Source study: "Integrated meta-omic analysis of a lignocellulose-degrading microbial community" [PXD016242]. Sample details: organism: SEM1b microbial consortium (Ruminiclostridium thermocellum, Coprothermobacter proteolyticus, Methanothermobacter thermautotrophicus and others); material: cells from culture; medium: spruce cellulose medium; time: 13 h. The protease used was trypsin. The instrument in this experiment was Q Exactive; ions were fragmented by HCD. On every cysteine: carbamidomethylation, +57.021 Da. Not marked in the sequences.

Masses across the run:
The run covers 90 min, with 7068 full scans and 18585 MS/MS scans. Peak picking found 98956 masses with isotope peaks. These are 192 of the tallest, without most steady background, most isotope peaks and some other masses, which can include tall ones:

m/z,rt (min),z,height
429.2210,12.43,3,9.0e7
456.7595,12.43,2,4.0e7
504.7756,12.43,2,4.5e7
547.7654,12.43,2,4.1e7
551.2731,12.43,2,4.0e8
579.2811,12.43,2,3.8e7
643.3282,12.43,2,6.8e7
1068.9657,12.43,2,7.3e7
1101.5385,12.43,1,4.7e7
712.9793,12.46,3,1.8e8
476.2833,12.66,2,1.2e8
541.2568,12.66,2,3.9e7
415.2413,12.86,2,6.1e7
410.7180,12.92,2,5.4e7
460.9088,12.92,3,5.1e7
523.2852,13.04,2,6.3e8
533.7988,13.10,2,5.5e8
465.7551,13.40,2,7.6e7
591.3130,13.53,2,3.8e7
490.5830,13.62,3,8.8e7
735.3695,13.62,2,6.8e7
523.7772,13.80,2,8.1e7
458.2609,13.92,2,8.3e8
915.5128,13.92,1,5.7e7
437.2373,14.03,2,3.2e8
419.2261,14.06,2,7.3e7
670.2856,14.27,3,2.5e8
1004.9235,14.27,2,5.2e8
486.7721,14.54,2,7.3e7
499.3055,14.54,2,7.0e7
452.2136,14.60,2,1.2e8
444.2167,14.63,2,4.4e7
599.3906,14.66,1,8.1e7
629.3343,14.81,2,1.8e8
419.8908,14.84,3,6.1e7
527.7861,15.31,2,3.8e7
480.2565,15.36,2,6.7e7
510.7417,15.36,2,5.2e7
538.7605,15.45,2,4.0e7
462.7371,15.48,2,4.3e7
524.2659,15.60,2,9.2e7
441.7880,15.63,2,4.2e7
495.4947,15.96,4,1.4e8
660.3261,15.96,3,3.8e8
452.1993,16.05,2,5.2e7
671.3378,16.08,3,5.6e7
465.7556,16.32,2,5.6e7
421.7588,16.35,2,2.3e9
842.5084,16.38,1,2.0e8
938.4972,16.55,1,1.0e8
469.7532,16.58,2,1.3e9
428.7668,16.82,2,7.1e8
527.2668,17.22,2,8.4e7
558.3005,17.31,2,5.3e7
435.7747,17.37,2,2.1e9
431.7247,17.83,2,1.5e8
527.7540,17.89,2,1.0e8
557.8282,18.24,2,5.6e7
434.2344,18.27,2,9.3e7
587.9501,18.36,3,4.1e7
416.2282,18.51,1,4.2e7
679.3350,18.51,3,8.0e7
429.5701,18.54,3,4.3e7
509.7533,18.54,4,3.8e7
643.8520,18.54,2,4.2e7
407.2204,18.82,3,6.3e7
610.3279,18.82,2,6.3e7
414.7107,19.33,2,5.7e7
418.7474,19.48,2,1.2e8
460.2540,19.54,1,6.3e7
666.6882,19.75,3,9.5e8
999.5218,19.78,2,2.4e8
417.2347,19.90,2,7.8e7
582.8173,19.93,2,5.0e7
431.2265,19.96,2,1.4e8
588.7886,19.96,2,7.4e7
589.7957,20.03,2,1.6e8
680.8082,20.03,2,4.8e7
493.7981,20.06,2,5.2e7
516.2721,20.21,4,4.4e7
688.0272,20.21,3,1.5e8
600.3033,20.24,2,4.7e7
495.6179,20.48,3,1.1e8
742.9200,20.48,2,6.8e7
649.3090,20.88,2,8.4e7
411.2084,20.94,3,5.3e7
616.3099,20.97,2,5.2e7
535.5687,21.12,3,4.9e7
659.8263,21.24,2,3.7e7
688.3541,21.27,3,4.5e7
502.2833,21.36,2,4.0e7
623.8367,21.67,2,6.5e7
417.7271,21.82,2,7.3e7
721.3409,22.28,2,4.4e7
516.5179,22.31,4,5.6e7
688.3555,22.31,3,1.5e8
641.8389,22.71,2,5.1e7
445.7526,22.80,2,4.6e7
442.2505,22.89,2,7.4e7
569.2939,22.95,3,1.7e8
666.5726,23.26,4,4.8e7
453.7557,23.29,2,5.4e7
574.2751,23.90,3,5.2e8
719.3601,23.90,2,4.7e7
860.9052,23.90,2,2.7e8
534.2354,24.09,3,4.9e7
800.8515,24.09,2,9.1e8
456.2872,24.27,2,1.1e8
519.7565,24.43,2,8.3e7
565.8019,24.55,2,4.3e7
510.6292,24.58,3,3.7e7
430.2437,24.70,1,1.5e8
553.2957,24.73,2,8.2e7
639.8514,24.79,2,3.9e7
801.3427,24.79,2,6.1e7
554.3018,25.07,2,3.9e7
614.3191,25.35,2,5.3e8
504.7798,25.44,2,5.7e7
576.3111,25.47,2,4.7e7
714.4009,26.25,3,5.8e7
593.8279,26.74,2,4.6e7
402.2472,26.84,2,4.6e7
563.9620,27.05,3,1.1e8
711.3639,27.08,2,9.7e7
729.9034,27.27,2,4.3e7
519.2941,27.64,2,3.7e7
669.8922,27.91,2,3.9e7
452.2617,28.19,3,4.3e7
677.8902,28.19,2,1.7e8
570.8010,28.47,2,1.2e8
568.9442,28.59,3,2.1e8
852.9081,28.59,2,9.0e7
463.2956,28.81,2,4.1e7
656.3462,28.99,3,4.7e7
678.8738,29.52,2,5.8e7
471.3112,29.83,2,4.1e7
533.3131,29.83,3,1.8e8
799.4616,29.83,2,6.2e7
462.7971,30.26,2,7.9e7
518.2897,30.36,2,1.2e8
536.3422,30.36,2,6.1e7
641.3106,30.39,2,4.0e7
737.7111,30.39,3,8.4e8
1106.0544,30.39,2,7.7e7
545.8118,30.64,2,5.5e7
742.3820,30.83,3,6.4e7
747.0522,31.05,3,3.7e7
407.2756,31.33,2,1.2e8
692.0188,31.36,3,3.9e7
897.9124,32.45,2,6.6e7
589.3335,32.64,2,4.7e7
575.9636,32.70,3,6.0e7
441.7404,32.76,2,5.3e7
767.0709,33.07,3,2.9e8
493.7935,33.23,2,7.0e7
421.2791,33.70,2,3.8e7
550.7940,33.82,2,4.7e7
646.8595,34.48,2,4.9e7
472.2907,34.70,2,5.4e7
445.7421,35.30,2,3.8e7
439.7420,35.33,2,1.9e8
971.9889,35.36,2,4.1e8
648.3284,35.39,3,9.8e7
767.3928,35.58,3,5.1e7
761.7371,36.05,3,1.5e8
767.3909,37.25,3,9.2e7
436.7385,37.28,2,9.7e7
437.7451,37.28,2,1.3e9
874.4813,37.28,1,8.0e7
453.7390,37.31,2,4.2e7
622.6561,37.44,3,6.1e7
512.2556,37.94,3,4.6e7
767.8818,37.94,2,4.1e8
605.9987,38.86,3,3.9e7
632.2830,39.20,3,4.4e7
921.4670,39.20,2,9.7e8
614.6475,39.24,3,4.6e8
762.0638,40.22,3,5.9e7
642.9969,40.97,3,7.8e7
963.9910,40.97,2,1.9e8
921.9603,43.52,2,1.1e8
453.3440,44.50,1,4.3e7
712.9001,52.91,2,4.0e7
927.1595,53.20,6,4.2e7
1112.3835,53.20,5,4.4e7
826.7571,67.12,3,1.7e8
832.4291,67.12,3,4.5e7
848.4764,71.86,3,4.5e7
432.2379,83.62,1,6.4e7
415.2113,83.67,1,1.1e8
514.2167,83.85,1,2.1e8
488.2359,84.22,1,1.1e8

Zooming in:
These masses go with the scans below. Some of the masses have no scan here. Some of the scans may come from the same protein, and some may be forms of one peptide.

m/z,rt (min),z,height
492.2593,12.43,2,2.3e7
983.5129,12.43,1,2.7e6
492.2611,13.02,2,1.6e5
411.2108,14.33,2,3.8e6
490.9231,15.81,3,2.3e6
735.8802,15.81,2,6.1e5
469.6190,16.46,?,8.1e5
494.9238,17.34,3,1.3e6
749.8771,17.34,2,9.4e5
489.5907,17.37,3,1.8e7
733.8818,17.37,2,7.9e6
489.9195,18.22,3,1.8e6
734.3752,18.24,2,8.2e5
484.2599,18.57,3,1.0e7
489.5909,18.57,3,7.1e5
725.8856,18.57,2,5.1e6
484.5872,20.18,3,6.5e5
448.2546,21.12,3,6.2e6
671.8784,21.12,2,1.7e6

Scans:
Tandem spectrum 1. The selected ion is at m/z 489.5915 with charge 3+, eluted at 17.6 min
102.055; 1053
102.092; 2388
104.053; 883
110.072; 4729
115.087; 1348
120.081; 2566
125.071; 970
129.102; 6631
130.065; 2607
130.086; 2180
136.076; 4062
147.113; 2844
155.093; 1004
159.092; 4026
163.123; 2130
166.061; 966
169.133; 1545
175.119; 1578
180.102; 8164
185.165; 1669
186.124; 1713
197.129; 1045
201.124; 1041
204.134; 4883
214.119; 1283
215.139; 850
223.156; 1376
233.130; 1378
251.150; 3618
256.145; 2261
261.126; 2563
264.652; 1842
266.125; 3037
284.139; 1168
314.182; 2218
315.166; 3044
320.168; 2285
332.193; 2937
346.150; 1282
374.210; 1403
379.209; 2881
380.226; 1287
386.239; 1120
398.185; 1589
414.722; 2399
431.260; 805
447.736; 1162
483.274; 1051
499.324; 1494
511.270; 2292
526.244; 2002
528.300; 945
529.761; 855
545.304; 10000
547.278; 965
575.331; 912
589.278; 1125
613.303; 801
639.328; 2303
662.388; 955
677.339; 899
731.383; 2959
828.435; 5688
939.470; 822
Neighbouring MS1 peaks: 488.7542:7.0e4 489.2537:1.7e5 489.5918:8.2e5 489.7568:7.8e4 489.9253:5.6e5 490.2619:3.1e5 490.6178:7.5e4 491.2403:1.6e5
Assignment: IM(+15.99)IHQPWGGVQGK
Match confidence: very high
From: ATP-dependent Clp protease proteolytic subunit (clpP, F4LVU6, Tepidanaerobacter acetatoxydans)
Annotation:
104.053,immonium M
110.072,immonium H
129.102,y1-H2O
130.086,y1-NH3
147.113,y1
159.092,immonium W
186.124,y2-H2O
197.129,b2-CH4SO
204.134,y2
214.119,int(GGV)
223.156,int(IH-CO)
233.130,a2
251.150,int(IH)
256.145,int(PW-CO)
261.126,b2
266.125,int(HQ)
284.139,int(PW)
314.182,y3-H2O
315.166,y3-NH3
320.168,b5²⁺
332.193,y3
374.210,b3
379.209,int(IHQ)
398.185,int(M(+15.99)IH)
414.722,y8²⁺
431.260,y4
483.274,a4
511.270,b4
526.244,int(M(+15.99)IHQ)
545.304,y6
547.278,y10²⁺
575.331,b5-CH4SO
639.328,b5
677.339,y12²⁺
731.383,y7
828.435,y8
939.470,y9-NH3

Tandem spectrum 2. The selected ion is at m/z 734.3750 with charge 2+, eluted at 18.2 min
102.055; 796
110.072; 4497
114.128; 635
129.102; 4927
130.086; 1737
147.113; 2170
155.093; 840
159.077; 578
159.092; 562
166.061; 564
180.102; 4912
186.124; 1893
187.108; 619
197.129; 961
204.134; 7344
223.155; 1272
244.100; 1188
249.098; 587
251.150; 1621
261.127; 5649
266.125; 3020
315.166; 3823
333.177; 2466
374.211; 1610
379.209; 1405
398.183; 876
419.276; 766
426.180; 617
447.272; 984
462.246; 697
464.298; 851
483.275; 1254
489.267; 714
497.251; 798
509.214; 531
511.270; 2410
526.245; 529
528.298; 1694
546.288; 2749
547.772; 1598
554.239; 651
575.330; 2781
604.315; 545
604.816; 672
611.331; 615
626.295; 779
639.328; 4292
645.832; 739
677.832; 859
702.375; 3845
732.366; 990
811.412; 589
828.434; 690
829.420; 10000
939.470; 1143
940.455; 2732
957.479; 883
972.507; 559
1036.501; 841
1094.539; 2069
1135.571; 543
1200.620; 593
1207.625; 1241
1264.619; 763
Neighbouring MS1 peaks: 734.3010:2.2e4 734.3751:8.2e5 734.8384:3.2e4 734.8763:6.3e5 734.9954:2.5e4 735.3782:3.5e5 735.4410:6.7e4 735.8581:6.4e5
Relative to scan 1, the neutral mass is about 0.98 Da heavier. Recurring here: that scan's b2, b3, b4, b5, y1 and y2. Shifted by that mass, divided by the ion's charge: that scan's y3 to 333.177, y6 to 546.288, y7 to 732.366, y8 to 829.420, y10²⁺ to 547.772.
Assignment: IM(+15.99)IHQPWGGVQ(+0.98)GK
Match confidence: very high
From: ATP-dependent Clp protease proteolytic subunit (clpP, F4LVU6, Tepidanaerobacter acetatoxydans)
Annotation:
110.072,immonium H
129.102,y1-H2O
130.086,y1-NH3
147.113,y1
159.092,immonium W
186.124,y2-H2O
187.108,y2-NH3
197.129,b2-CH4SO
204.134,y2
223.155,int(IH-CO)
251.150,int(IH)
261.127,b2
266.125,int(HQ)
315.166,y3-H2O
333.177,y3
374.211,b3
379.209,int(IHQ)
398.183,int(M(+15.99)IH)
447.272,b4-CH4SO
483.275,a4
489.267,y5
497.251,int(PWGGV)
511.270,b4
526.245,int(M(+15.99)IHQ)
546.288,y6
547.772,y10²⁺
575.330,b5-CH4SO
604.315,y11²⁺
604.816,y11²⁺+i
611.331,a5
626.295,int(PWGGVQ(+0.98))
639.328,b5
645.832,y12-CH4SO²⁺
677.832,y12²⁺
702.375,prec-CH4SO²⁺
732.366,y7
829.420,y8
940.455,y9-NH3
957.479,y9
972.507,b9-CH4SO
1036.501,b9
1094.539,y10
1135.571,b10
1200.620,b11-CH4SO
1207.625,y11
1264.619,b11

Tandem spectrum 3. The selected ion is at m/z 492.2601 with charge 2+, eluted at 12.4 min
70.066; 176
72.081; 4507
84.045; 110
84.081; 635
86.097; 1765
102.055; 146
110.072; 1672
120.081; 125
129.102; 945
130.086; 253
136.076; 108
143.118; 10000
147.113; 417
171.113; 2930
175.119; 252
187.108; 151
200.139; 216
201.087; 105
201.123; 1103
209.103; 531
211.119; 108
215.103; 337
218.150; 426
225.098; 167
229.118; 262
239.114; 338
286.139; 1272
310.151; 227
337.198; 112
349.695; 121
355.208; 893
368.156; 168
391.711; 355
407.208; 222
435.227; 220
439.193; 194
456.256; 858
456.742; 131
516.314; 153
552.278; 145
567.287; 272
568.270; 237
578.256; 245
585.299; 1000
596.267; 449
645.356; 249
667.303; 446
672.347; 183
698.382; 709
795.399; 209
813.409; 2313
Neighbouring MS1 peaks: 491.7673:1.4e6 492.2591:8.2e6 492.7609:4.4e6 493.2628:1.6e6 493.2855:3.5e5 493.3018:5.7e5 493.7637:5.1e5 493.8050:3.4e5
Assignment: AVDIETHAK
Match confidence: very high
From: ATP-dependent Clp protease proteolytic subunit (clpP, F4LVU6, Tepidanaerobacter acetatoxydans)
Annotation:
72.081,immonium V
84.045,immonium E-H2O
84.081,immonium K-NH3
86.097,immonium L/I
102.055,immonium E
110.072,immonium H
129.102,y1-H2O
130.086,y1-NH3
143.118,a2
147.113,y1
171.113,b2
187.108,int(VD-CO)
200.139,y2-H2O
201.123,y2-NH3
209.103,int(HA)
211.119,int(TH-CO)
215.103,int(VD)
218.150,y2
229.118,int(DI)
239.114,int(TH)
286.139,b3
310.151,int(THA)
337.198,y3-H2O
349.695,y6²⁺
355.208,y3
368.156,int(ETH)
407.208,y7²⁺
439.193,int(ETHA)
456.256,y4
456.742,y8²⁺
567.287,y5-H2O
568.270,y5-NH3
585.299,y5
698.382,y6
795.399,y7-H2O
813.409,y7

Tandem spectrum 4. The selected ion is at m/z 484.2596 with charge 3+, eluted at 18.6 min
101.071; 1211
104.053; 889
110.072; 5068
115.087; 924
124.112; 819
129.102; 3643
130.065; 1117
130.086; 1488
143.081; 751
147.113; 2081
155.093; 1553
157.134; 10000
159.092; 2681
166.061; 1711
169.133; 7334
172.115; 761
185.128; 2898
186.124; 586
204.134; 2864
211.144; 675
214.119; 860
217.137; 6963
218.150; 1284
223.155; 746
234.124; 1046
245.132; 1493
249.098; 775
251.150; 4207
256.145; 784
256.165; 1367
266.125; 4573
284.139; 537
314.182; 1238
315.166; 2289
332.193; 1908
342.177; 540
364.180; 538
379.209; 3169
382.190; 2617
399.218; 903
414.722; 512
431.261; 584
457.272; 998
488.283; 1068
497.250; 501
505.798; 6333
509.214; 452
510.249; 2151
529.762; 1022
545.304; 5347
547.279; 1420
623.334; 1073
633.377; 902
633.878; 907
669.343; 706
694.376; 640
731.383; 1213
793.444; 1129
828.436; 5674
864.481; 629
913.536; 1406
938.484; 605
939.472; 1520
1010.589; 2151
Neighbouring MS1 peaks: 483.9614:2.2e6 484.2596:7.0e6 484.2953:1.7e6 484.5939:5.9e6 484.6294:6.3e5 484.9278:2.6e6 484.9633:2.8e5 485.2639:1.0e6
Against scan 1, this peptide measures about 16.00 Da lighter. The peaks in common include that scan's y2, y3, y4, y6, y7, y8, y8²⁺ and y10²⁺. Shifted by that mass, divided by the ion's charge: that scan's b2 to 245.132, b5 to 623.334, y12²⁺ to 669.343.
Assignment: IMIHQPWGGVQGK
Match confidence: very high
From: ATP-dependent Clp protease proteolytic subunit (clpP, F4LVU6, Tepidanaerobacter acetatoxydans)
Annotation:
101.071,immonium Q
104.053,immonium M
110.072,immonium H
129.102,y1-H2O
130.086,y1-NH3
147.113,y1
159.092,immonium W
186.124,y2-H2O
204.134,y2
214.119,int(GGV)
217.137,a2
245.132,b2
314.182,y3-H2O
315.166,y3-NH3
332.193,y3
342.177,int(GGVQ)
379.209,int(IHQ)
382.190,int(MIH)
414.722,y8²⁺
431.261,y4
488.283,y5
497.250,int(PWGGV)
510.249,int(MIHQ)
545.304,y6
547.279,y10²⁺
623.334,b5
669.343,y12²⁺
731.383,y7
828.436,y8
939.472,y9-NH3

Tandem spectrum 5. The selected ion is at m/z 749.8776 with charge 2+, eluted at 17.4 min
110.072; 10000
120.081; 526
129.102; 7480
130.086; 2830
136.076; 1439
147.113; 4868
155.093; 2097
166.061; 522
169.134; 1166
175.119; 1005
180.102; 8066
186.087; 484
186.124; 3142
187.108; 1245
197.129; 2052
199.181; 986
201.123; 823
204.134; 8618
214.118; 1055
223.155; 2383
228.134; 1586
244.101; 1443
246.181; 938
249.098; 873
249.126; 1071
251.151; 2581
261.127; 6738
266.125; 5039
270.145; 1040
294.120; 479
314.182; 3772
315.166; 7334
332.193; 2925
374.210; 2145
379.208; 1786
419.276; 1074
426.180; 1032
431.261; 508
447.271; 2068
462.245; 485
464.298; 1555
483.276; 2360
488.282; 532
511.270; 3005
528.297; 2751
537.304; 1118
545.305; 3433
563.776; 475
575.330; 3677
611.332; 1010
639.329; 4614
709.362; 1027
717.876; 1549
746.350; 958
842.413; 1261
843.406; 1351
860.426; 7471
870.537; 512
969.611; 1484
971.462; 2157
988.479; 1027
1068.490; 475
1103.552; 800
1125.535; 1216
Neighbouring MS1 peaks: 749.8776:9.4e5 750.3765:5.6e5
Against scan 1, the neutral mass is about 31.99 Da heavier. The peaks in common include scan 1's b3, b4, b5, y1, y2, y3, y4 and y6. Moved by the same mass: scan 1's y8 to 860.426.
Assignment: IM(+15.99)IHQPW(+31.99)GGVQGK
Match confidence: high
From: ATP-dependent Clp protease proteolytic subunit (clpP, F4LVU6, Tepidanaerobacter acetatoxydans)
Annotation:
110.072,immonium H
129.102,y1-H2O
130.086,y1-NH3
147.113,y1
186.087,int(QG)
186.124,y2-H2O
187.108,y2-NH3
197.129,b2-CH4SO
204.134,y2
214.118,int(GGV)
223.155,int(IH-CO)
228.134,int(VQ)
251.151,int(IH)
261.127,b2
266.125,int(HQ)
314.182,y3-H2O
315.166,y3-NH3
332.193,y3
374.210,b3
379.208,int(IHQ)
431.261,y4
447.271,b4-CH4SO
483.276,a4
488.282,y5
511.270,b4
545.305,y6
575.330,b5-CH4SO
611.332,a5
639.329,b5
717.876,prec-CH4SO²⁺
746.350,y7-NH3
843.406,y8-NH3
860.426,y8
971.462,y9-NH3
988.479,y9
1068.490,b9
1125.535,y10

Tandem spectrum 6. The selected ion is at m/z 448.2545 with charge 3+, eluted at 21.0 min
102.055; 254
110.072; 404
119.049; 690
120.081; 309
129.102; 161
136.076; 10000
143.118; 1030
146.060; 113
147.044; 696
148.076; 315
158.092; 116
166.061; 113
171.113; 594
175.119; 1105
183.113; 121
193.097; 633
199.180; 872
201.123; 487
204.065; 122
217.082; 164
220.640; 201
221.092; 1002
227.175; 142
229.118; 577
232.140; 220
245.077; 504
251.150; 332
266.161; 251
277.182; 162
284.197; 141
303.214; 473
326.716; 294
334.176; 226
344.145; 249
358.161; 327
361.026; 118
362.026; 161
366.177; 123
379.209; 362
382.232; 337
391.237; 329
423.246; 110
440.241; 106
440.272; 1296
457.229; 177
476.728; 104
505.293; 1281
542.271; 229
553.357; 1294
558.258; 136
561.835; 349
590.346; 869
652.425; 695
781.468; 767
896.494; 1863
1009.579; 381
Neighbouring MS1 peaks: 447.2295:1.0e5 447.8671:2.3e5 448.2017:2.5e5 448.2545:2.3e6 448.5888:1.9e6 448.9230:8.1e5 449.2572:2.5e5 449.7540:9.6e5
Assignment: YGLIDEVIHKR
Match confidence: very high
From: ATP-dependent Clp protease proteolytic subunit (clpP, F4LVU6, Tepidanaerobacter acetatoxydans)
Annotation:
102.055,immonium E
110.072,immonium H
136.076,immonium Y
143.118,int(GL-CO)
158.092,y1-NH3
171.113,int(GL)
175.119,y1
193.097,a2
199.180,int(LI-CO)
201.123,int(ID-CO)
217.082,int(DE-CO)
220.640,y3²⁺
221.092,b2
227.175,int(LI)
229.118,int(ID)
245.077,int(DE)
251.150,int(IH)
266.161,int(HK)
277.182,y4²⁺
284.197,int(GLI)
303.214,y2
326.716,y5²⁺
334.176,b3
344.145,int(DEV)
358.161,int(IDE)
382.232,y6-H2O²⁺
391.237,y6²⁺
423.246,y3-NH3
440.241,y7-NH3²⁺
440.272,y3
457.229,int(IDEV)
505.293,y8²⁺
553.357,y4
561.835,y9²⁺
590.346,y10²⁺
652.425,y5
781.468,y6
896.494,y7
1009.579,y8

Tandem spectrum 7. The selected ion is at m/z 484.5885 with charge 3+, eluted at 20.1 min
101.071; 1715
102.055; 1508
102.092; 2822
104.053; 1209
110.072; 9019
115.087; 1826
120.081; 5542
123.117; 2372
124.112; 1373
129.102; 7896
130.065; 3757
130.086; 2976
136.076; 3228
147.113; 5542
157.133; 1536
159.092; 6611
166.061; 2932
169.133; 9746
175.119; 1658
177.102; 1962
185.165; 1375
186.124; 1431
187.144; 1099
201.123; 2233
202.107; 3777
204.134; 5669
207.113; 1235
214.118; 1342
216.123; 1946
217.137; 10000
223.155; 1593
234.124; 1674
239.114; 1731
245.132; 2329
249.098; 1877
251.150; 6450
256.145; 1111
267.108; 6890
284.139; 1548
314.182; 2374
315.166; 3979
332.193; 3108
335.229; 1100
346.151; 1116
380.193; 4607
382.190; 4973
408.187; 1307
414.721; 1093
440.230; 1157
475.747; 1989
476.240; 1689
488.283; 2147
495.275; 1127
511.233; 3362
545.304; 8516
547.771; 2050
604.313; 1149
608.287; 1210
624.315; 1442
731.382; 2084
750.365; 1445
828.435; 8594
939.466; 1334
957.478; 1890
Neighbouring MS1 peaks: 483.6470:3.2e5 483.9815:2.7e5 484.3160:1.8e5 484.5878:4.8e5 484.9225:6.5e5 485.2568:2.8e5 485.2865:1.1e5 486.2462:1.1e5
Compared with scan 4, this peptide measures about 0.99 Da heavier. The peaks in common include that scan's y1, y2, y3, y5, y6, y7, y8 and y8²⁺. Shifted by that mass, divided by the ion's charge: scan 4's b5 to 624.315, y10²⁺ to 547.771.
Assignment: IMIHQ(+0.98)PWGGVQGK
Match confidence: very high
From: ATP-dependent Clp protease proteolytic subunit (clpP, F4LVU6, Tepidanaerobacter acetatoxydans)
Annotation:
101.071,immonium Q
104.053,immonium M
110.072,immonium H
129.102,y1-H2O
130.086,y1-NH3
147.113,y1
159.092,immonium W
186.124,y2-H2O
204.134,y2
214.118,int(GGV)
217.137,a2
223.155,int(IH-CO)
239.114,int(HQ(+0.98)-CO)
245.132,b2
251.150,int(IH)
256.145,int(PW-CO)
267.108,int(HQ(+0.98))
284.139,int(PW)
314.182,y3-H2O
315.166,y3-NH3
332.193,y3
380.193,int(IHQ(+0.98))
382.190,int(MIH)
414.721,y8²⁺
488.283,y5
495.275,b4
511.233,int(MIHQ(+0.98))
545.304,y6
547.771,y10²⁺
604.313,y11²⁺
624.315,b5
731.382,y7
828.435,y8
957.478,y9

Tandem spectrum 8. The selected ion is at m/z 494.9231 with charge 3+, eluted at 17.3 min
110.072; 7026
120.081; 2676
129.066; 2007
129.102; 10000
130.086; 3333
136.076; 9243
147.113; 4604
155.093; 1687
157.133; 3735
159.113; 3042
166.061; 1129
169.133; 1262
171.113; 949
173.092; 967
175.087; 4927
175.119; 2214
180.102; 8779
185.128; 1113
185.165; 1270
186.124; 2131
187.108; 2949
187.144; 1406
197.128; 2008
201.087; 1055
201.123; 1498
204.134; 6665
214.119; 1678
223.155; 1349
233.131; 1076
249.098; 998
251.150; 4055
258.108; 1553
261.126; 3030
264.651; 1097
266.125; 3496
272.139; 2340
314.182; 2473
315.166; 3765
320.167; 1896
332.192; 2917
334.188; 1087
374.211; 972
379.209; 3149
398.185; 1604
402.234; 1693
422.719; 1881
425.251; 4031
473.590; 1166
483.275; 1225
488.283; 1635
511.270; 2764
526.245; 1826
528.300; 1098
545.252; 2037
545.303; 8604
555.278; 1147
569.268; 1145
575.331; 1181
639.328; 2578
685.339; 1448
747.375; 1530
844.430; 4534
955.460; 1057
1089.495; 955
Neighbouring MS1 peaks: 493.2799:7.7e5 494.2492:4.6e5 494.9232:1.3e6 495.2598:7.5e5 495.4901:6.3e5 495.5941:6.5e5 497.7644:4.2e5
Relative to scan 1, the neutral mass is about 15.99 Da heavier. Recurring here: that scan's b3, b4, b5, b5²⁺, y1, y2, y3 and y6. Moved by the same mass, divided by the ion's charge: that scan's y7 to 747.375, y8 to 844.430, y8²⁺ to 422.719, y10²⁺ to 555.278, y12²⁺ to 685.339.
Assignment: IM(+15.99)IHQPW(+15.99)GGVQGK
Match confidence: moderate
From: ATP-dependent Clp protease proteolytic subunit (clpP, F4LVU6, Tepidanaerobacter acetatoxydans), if the peptide is right
Annotation:
110.072,immonium H
129.102,y1-H2O
130.086,y1-NH3
147.113,y1
186.124,y2-H2O
187.108,y2-NH3
197.128,b2-CH4SO
204.134,y2
214.119,int(GGV)
233.131,a2
261.126,b2
314.182,y3-H2O
315.166,y3-NH3
320.167,b5²⁺
332.192,y3
374.211,b3
379.209,int(IHQ)
398.185,int(M(+15.99)IH)
422.719,y8²⁺
473.590,prec-CH4SO³⁺
483.275,a4
488.283,y5
511.270,b4
526.245,int(M(+15.99)IHQ)
545.303,y6
555.278,y10²⁺
575.331,b5-CH4SO
639.328,b5
685.339,y12²⁺
747.375,y7
844.430,y8
955.460,y9-NH3

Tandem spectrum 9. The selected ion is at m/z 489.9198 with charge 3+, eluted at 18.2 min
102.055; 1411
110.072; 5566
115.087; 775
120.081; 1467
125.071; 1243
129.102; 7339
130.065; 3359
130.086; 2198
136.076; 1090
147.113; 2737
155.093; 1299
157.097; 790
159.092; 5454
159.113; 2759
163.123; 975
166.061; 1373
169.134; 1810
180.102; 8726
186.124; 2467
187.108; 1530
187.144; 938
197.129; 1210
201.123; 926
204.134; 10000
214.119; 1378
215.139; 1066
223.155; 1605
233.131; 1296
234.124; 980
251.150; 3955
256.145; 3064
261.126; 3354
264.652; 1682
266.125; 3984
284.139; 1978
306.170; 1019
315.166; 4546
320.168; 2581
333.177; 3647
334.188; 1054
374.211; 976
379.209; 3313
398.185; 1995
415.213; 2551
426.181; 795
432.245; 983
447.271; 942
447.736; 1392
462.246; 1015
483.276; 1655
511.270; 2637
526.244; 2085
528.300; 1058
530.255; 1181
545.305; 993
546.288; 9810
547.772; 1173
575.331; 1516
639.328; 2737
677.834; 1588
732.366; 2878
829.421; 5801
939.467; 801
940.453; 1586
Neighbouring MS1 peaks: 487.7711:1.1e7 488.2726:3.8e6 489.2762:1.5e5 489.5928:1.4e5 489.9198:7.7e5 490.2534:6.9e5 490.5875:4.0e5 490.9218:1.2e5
Same neutral mass as scan 2, in a different charge state and at about the same time. Shared peaks include scan 2's y1, y2, y3, y6, y7, y8, y10²⁺ and y12²⁺.
Assignment: IM(+15.99)IHQPWGGVQ(+0.98)GK
Match confidence: very high
From: ATP-dependent Clp protease proteolytic subunit (clpP, F4LVU6, Tepidanaerobacter acetatoxydans)
Annotation:
110.072,immonium H
129.102,y1-H2O
130.086,y1-NH3
147.113,y1
157.097,int(GV)
159.092,immonium W
186.124,y2-H2O
187.108,y2-NH3
197.129,b2-CH4SO
204.134,y2
214.119,int(GGV)
223.155,int(IH-CO)
233.131,a2
251.150,int(IH)
256.145,int(PW-CO)
261.126,b2
266.125,int(HQ)
284.139,int(PW)
315.166,y3-H2O
320.168,b5²⁺
333.177,y3
374.211,b3
379.209,int(IHQ)
398.185,int(M(+15.99)IH)
415.213,y8²⁺
432.245,y4
447.271,b4-CH4SO
483.276,a4
511.270,b4
526.244,int(M(+15.99)IHQ)
546.288,y6
547.772,y10²⁺
575.331,b5-CH4SO
639.328,b5
677.834,y12²⁺
732.366,y7
829.421,y8
940.453,y9-NH3

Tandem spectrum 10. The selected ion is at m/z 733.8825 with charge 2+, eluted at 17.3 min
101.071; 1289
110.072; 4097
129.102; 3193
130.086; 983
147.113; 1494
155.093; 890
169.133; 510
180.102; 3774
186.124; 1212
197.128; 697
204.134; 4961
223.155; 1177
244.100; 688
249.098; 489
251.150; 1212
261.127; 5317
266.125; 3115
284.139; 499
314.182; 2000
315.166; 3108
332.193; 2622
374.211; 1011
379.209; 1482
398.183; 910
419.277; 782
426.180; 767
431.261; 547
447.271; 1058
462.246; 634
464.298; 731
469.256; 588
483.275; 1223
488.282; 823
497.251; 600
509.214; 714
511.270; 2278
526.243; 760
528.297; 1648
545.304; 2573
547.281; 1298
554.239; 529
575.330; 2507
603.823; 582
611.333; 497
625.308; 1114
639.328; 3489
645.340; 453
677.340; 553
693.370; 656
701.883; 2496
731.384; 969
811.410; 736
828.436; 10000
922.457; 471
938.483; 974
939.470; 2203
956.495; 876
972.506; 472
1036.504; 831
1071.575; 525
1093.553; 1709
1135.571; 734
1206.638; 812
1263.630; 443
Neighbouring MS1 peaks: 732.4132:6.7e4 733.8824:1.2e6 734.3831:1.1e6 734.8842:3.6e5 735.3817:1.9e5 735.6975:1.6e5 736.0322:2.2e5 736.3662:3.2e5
The same neutral mass as scan 1, in a different charge state and at about the same time. The peaks in common include that scan's y2, y3, y4, y6, y7, y8, y10²⁺ and y12²⁺.
Assignment: IM(+15.99)IHQPWGGVQGK
Match confidence: very high
From: ATP-dependent Clp protease proteolytic subunit (clpP, F4LVU6, Tepidanaerobacter acetatoxydans)
Annotation:
101.071,immonium Q
110.072,immonium H
129.102,y1-H2O
130.086,y1-NH3
147.113,y1
186.124,y2-H2O
197.128,b2-CH4SO
204.134,y2
223.155,int(IH-CO)
251.150,int(IH)
261.127,b2
266.125,int(HQ)
284.139,int(PW)
314.182,y3-H2O
315.166,y3-NH3
332.193,y3
374.211,b3
379.209,int(IHQ)
398.183,int(M(+15.99)IH)
431.261,y4
447.271,b4-CH4SO
483.275,a4
488.282,y5
497.251,int(PWGGV)
511.270,b4
526.243,int(M(+15.99)IHQ)
545.304,y6
547.281,y10²⁺
575.330,b5-CH4SO
603.823,y11²⁺
611.333,a5
625.308,int(PWGGVQ)
639.328,b5
645.340,y12-CH4SO²⁺
677.340,y12²⁺
701.883,prec-CH4SO²⁺
731.384,y7
811.410,y8-NH3
828.436,y8
922.457,b7
939.470,y9-NH3
956.495,y9
972.506,b9-CH4SO
1036.504,b9
1071.575,b10-CH4SO
1093.553,y10
1135.571,b10
1206.638,y11
1263.630,b11

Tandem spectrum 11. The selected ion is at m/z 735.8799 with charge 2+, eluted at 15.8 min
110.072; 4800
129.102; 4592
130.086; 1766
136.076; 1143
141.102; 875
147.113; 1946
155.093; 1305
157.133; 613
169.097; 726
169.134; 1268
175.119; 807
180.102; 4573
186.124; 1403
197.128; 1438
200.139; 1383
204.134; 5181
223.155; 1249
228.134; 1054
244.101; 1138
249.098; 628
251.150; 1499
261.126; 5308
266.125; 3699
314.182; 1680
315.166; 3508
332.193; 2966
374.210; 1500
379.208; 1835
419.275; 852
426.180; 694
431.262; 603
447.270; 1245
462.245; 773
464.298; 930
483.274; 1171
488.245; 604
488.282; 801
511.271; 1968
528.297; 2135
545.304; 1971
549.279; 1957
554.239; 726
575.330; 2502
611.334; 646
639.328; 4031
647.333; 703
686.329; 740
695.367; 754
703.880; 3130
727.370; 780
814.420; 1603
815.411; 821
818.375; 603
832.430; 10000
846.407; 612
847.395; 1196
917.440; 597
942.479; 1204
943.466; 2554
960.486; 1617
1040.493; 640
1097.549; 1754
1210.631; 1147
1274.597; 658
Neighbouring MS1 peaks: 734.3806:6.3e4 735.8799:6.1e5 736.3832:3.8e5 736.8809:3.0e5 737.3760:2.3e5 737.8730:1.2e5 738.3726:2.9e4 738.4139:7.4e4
Relative to scan 1, this peptide measures about 3.99 Da heavier. Recurring here: that scan's b3, b4, b5, y1, y2, y3, y4 and y6. Moved by the same mass, divided by the ion's charge: scan 1's y8 to 832.430, y10²⁺ to 549.279.
Assignment: IM(+15.99)IHQPW(+3.99)GGVQGK
Match confidence: high
From: ATP-dependent Clp protease proteolytic subunit (clpP, F4LVU6, Tepidanaerobacter acetatoxydans)
Annotation:
110.072,immonium H
129.102,y1-H2O
130.086,y1-NH3
147.113,y1
186.124,y2-H2O
197.128,b2-CH4SO
200.139,int(VQ-CO)
204.134,y2
223.155,int(IH-CO)
228.134,int(VQ)
251.150,int(IH)
261.126,b2
266.125,int(HQ)
314.182,y3-H2O
315.166,y3-NH3
332.193,y3
374.210,b3
379.208,int(IHQ)
431.262,y4
447.270,b4-CH4SO
483.274,a4
488.282,y5
511.271,b4
545.304,y6
549.279,y10²⁺
575.330,b5-CH4SO
611.334,a5
639.328,b5
703.880,prec-CH4SO²⁺
727.370,prec-NH3²⁺
815.411,y8-NH3
832.430,y8
943.466,y9-NH3
960.486,y9
1040.493,b9
1097.549,y10
1210.631,y11

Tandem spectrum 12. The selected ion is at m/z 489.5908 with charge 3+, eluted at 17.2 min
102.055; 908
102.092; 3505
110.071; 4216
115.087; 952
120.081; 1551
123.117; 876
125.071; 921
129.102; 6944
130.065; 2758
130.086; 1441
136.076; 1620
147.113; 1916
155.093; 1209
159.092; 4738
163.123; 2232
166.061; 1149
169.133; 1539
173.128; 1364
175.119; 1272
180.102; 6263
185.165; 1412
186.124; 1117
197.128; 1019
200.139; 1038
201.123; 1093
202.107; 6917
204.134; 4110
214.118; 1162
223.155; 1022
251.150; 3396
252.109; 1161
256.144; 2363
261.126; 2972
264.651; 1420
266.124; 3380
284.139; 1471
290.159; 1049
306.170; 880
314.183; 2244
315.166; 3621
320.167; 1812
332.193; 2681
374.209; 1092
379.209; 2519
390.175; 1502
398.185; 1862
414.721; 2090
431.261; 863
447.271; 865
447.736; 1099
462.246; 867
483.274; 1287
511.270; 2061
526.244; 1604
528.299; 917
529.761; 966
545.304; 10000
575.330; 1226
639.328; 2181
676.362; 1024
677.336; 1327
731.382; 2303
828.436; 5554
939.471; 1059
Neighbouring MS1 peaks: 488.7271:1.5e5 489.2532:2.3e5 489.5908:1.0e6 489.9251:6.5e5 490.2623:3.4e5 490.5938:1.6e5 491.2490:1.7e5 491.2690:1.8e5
The same neutral mass as scan 10, in a different charge state and at about the same time. The peaks in common include that scan's y1, y2, y3, y4, y6, y7, y8 and y12²⁺.
Assignment: IM(+15.99)IHQPWGGVQGK
Match confidence: very high
From: ATP-dependent Clp protease proteolytic subunit (clpP, F4LVU6, Tepidanaerobacter acetatoxydans)
Annotation:
110.071,immonium H
129.102,y1-H2O
130.086,y1-NH3
147.113,y1
159.092,immonium W
186.124,y2-H2O
197.128,b2-CH4SO
204.134,y2
214.118,int(GGV)
223.155,int(IH-CO)
251.150,int(IH)
256.144,int(PW-CO)
261.126,b2
266.124,int(HQ)
284.139,int(PW)
314.183,y3-H2O
315.166,y3-NH3
320.167,b5²⁺
332.193,y3
374.209,b3
379.209,int(IHQ)
398.185,int(M(+15.99)IH)
414.721,y8²⁺
431.261,y4
447.271,b4-CH4SO
483.274,a4
511.270,b4
526.244,int(M(+15.99)IHQ)
545.304,y6
575.330,b5-CH4SO
639.328,b5
677.336,y12²⁺
731.382,y7
828.436,y8
939.471,y9-NH3

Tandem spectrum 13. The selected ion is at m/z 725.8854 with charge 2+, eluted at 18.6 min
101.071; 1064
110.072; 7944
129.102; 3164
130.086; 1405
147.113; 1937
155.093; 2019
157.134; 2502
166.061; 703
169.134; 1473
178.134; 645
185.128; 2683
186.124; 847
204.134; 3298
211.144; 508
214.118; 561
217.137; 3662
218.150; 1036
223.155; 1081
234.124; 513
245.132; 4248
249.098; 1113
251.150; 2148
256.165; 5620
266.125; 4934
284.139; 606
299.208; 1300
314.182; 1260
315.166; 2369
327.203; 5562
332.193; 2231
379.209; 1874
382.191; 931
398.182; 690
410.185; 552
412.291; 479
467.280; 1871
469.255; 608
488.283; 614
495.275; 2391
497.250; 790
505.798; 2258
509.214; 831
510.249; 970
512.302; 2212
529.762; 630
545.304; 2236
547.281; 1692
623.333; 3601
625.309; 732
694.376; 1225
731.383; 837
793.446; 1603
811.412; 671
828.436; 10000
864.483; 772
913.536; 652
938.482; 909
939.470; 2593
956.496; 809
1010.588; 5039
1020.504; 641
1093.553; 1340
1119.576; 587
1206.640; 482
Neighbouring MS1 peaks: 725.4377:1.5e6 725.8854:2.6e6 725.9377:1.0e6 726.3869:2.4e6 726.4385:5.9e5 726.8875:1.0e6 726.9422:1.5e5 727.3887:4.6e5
Same neutral mass as scan 4, in a different charge state and at about the same time. Shared peaks include scan 4's y1, y2, y3, y5, y6, y7, y8 and y10²⁺.
Assignment: IMIHQPWGGVQGK
Match confidence: very high
From: ATP-dependent Clp protease proteolytic subunit (clpP, F4LVU6, Tepidanaerobacter acetatoxydans)
Annotation:
101.071,immonium Q
110.072,immonium H
129.102,y1-H2O
130.086,y1-NH3
147.113,y1
186.124,y2-H2O
204.134,y2
214.118,int(GGV)
217.137,a2
223.155,int(IH-CO)
245.132,b2
251.150,int(IH)
266.125,int(HQ)
284.139,int(PW)
314.182,y3-H2O
315.166,y3-NH3
332.193,y3
379.209,int(IHQ)
382.191,int(MIH)
398.182,int(PWGG)
467.280,a4
488.283,y5
495.275,b4
497.250,int(PWGGV)
510.249,int(MIHQ)
545.304,y6
547.281,y10²⁺
623.333,b5
625.309,int(PWGGVQ)
731.383,y7
811.412,y8-NH3
828.436,y8
939.470,y9-NH3
956.496,y9
1020.504,b9
1093.553,y10
1119.576,b10
1206.640,y11
Probably mixed in: AIAALPPKEELVAK, charge 2, m/z 725.44; its peaks: b2 185.128, y2 218.150, b3 256.165, b4 327.203, y8 913.536, y9 1010.588

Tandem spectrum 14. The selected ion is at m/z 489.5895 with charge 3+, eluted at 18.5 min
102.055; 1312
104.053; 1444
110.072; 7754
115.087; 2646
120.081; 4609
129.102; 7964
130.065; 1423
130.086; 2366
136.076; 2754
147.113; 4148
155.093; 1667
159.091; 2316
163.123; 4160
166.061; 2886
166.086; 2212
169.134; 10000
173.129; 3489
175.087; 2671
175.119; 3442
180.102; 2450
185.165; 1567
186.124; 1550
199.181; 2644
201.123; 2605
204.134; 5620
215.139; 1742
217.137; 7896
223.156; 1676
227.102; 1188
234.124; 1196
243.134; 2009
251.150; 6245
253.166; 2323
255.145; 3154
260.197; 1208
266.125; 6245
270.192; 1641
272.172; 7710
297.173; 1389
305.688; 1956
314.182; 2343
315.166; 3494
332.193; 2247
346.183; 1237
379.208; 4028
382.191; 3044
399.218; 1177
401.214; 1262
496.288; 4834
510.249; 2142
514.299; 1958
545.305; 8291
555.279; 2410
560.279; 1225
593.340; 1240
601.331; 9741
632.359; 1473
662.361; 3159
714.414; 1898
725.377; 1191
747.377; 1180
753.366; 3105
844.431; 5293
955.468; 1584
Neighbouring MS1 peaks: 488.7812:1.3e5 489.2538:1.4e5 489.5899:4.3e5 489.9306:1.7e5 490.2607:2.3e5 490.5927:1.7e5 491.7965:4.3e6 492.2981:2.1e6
The same neutral mass as scan 10, in a different charge state. A modification may sit on another residue here, which would move the fragments between the two sites. The peaks in common include that scan's y1, y2, y3 and y6.
Assignment: IMIHQPW(+15.99)GGVQGK
Match confidence: moderate
From: ATP-dependent Clp protease proteolytic subunit (clpP, F4LVU6, Tepidanaerobacter acetatoxydans), if the peptide is right
Annotation:
104.053,immonium M
110.072,immonium H
129.102,y1-H2O
130.086,y1-NH3
147.113,y1
159.091,immonium W
186.124,y2-H2O
204.134,y2
217.137,a2
314.182,y3-H2O
315.166,y3-NH3
332.193,y3
379.208,int(IHQ)
382.191,int(MIH)
510.249,int(MIHQ)
545.305,y6
555.279,y10²⁺
747.377,y7
844.431,y8
955.468,y9-NH3

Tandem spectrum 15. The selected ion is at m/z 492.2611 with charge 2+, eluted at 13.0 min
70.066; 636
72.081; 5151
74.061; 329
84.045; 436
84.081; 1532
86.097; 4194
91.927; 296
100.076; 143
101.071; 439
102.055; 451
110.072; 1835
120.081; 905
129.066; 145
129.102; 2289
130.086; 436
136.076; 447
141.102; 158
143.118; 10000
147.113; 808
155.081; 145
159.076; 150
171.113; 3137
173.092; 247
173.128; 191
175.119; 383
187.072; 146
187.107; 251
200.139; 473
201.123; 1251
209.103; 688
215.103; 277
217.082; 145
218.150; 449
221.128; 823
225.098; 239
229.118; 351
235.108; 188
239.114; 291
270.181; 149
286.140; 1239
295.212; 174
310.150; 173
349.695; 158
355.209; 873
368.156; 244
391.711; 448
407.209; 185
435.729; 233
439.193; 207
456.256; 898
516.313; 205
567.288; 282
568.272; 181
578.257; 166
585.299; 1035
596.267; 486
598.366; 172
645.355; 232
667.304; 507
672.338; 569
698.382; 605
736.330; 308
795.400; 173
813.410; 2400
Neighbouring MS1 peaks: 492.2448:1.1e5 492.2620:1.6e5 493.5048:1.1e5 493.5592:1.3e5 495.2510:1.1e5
Same precursor as scan 3. The peaks in common include that scan's y2, y3, y4, y5, y6, y6²⁺, y7 and y7²⁺.
Assignment: AVDIETHAK
Match confidence: very high
From: ATP-dependent Clp protease proteolytic subunit (clpP, F4LVU6, Tepidanaerobacter acetatoxydans)
Annotation:
72.081,immonium V
74.061,immonium T
84.045,immonium E-H2O
84.081,immonium K-NH3
86.097,immonium L/I
102.055,immonium E
110.072,immonium H
129.102,y1-H2O
130.086,y1-NH3
143.118,a2
147.113,y1
171.113,b2
187.107,int(VD-CO)
200.139,y2-H2O
201.123,y2-NH3
209.103,int(HA)
215.103,int(VD)
218.150,y2
229.118,int(DI)
239.114,int(TH)
286.140,b3
310.150,int(THA)
349.695,y6²⁺
355.209,y3
368.156,int(ETH)
407.209,y7²⁺
439.193,int(ETHA)
456.256,y4
567.288,y5-H2O
568.272,y5-NH3
585.299,y5
698.382,y6
795.400,y7-H2O
813.410,y7

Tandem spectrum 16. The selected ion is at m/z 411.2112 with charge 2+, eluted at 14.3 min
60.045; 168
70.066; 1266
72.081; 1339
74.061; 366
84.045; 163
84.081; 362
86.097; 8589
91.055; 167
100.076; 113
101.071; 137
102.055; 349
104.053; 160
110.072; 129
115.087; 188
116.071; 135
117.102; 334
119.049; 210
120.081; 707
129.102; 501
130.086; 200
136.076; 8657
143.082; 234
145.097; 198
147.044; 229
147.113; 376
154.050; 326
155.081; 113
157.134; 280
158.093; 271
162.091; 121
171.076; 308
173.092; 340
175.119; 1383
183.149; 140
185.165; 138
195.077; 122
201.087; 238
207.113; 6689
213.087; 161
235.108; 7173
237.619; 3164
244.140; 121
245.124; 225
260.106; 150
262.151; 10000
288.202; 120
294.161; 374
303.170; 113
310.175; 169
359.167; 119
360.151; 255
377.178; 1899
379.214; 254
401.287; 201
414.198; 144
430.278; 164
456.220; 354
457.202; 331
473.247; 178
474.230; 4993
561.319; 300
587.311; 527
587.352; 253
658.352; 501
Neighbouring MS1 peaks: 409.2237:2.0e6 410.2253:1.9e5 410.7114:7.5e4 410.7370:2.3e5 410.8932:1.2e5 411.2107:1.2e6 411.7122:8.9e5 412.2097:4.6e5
Assignment: YALPN(+0.98)SR
Match confidence: very high
From: ATP-dependent Clp protease proteolytic subunit (clpP, F4LVU6, Tepidanaerobacter acetatoxydans)
Annotation:
60.045,immonium S
70.066,immonium P
86.097,immonium L/I
136.076,immonium Y
158.093,y1-NH3
175.119,y1
207.113,a2
213.087,int(PN(+0.98))
235.108,b2
237.619,y4²⁺
244.140,y2-H2O
245.124,y2-NH3
262.151,y2
294.161,y5²⁺
359.167,y3-H2O
360.151,y3-NH3
377.178,y3
456.220,y4-H2O
457.202,y4-NH3
474.230,y4
587.311,y5
658.352,y6

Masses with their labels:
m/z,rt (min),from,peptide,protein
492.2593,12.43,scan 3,AVDIETHAK,clpP
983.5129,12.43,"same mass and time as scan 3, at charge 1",AVDIETHAK,clpP
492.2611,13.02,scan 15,AVDIETHAK,clpP
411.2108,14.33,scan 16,YALPN(+0.98)SR,clpP
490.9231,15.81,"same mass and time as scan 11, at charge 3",IM(+15.99)IHQPW(+3.99)GGVQGK,clpP
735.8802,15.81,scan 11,IM(+15.99)IHQPW(+3.99)GGVQGK,clpP
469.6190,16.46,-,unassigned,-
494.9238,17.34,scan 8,IM(+15.99)IHQPW(+15.99)GGVQGK (uncertain),"clpP, if the peptide is right"
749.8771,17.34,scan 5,IM(+15.99)IHQPW(+31.99)GGVQGK,clpP
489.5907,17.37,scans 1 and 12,IM(+15.99)IHQPWGGVQGK,clpP
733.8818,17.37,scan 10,IM(+15.99)IHQPWGGVQGK,clpP
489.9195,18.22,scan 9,IM(+15.99)IHQPWGGVQ(+0.98)GK,clpP
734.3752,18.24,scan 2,IM(+15.99)IHQPWGGVQ(+0.98)GK,clpP
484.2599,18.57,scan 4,IMIHQPWGGVQGK,clpP
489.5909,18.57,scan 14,IMIHQPW(+15.99)GGVQGK (uncertain),"clpP, if the peptide is right"
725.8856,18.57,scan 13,IMIHQPWGGVQGK,clpP
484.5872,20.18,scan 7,IMIHQ(+0.98)PWGGVQGK,clpP
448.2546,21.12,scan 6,YGLIDEVIHKR,clpP
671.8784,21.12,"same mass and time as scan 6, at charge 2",YGLIDEVIHKR,clpP

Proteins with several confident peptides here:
- Scans 1, 2, 3, 4, 5, 6, 7, 9, 10, 11, 12, 13, 15 and 16: 4 peptides of ATP-dependent Clp protease proteolytic subunit (clpP, F4LVU6, Tepidanaerobacter acetatoxydans). These scans cover residues 113-141 and 183-193 of its 194 residues. Scans 8 and 14 may belong here too.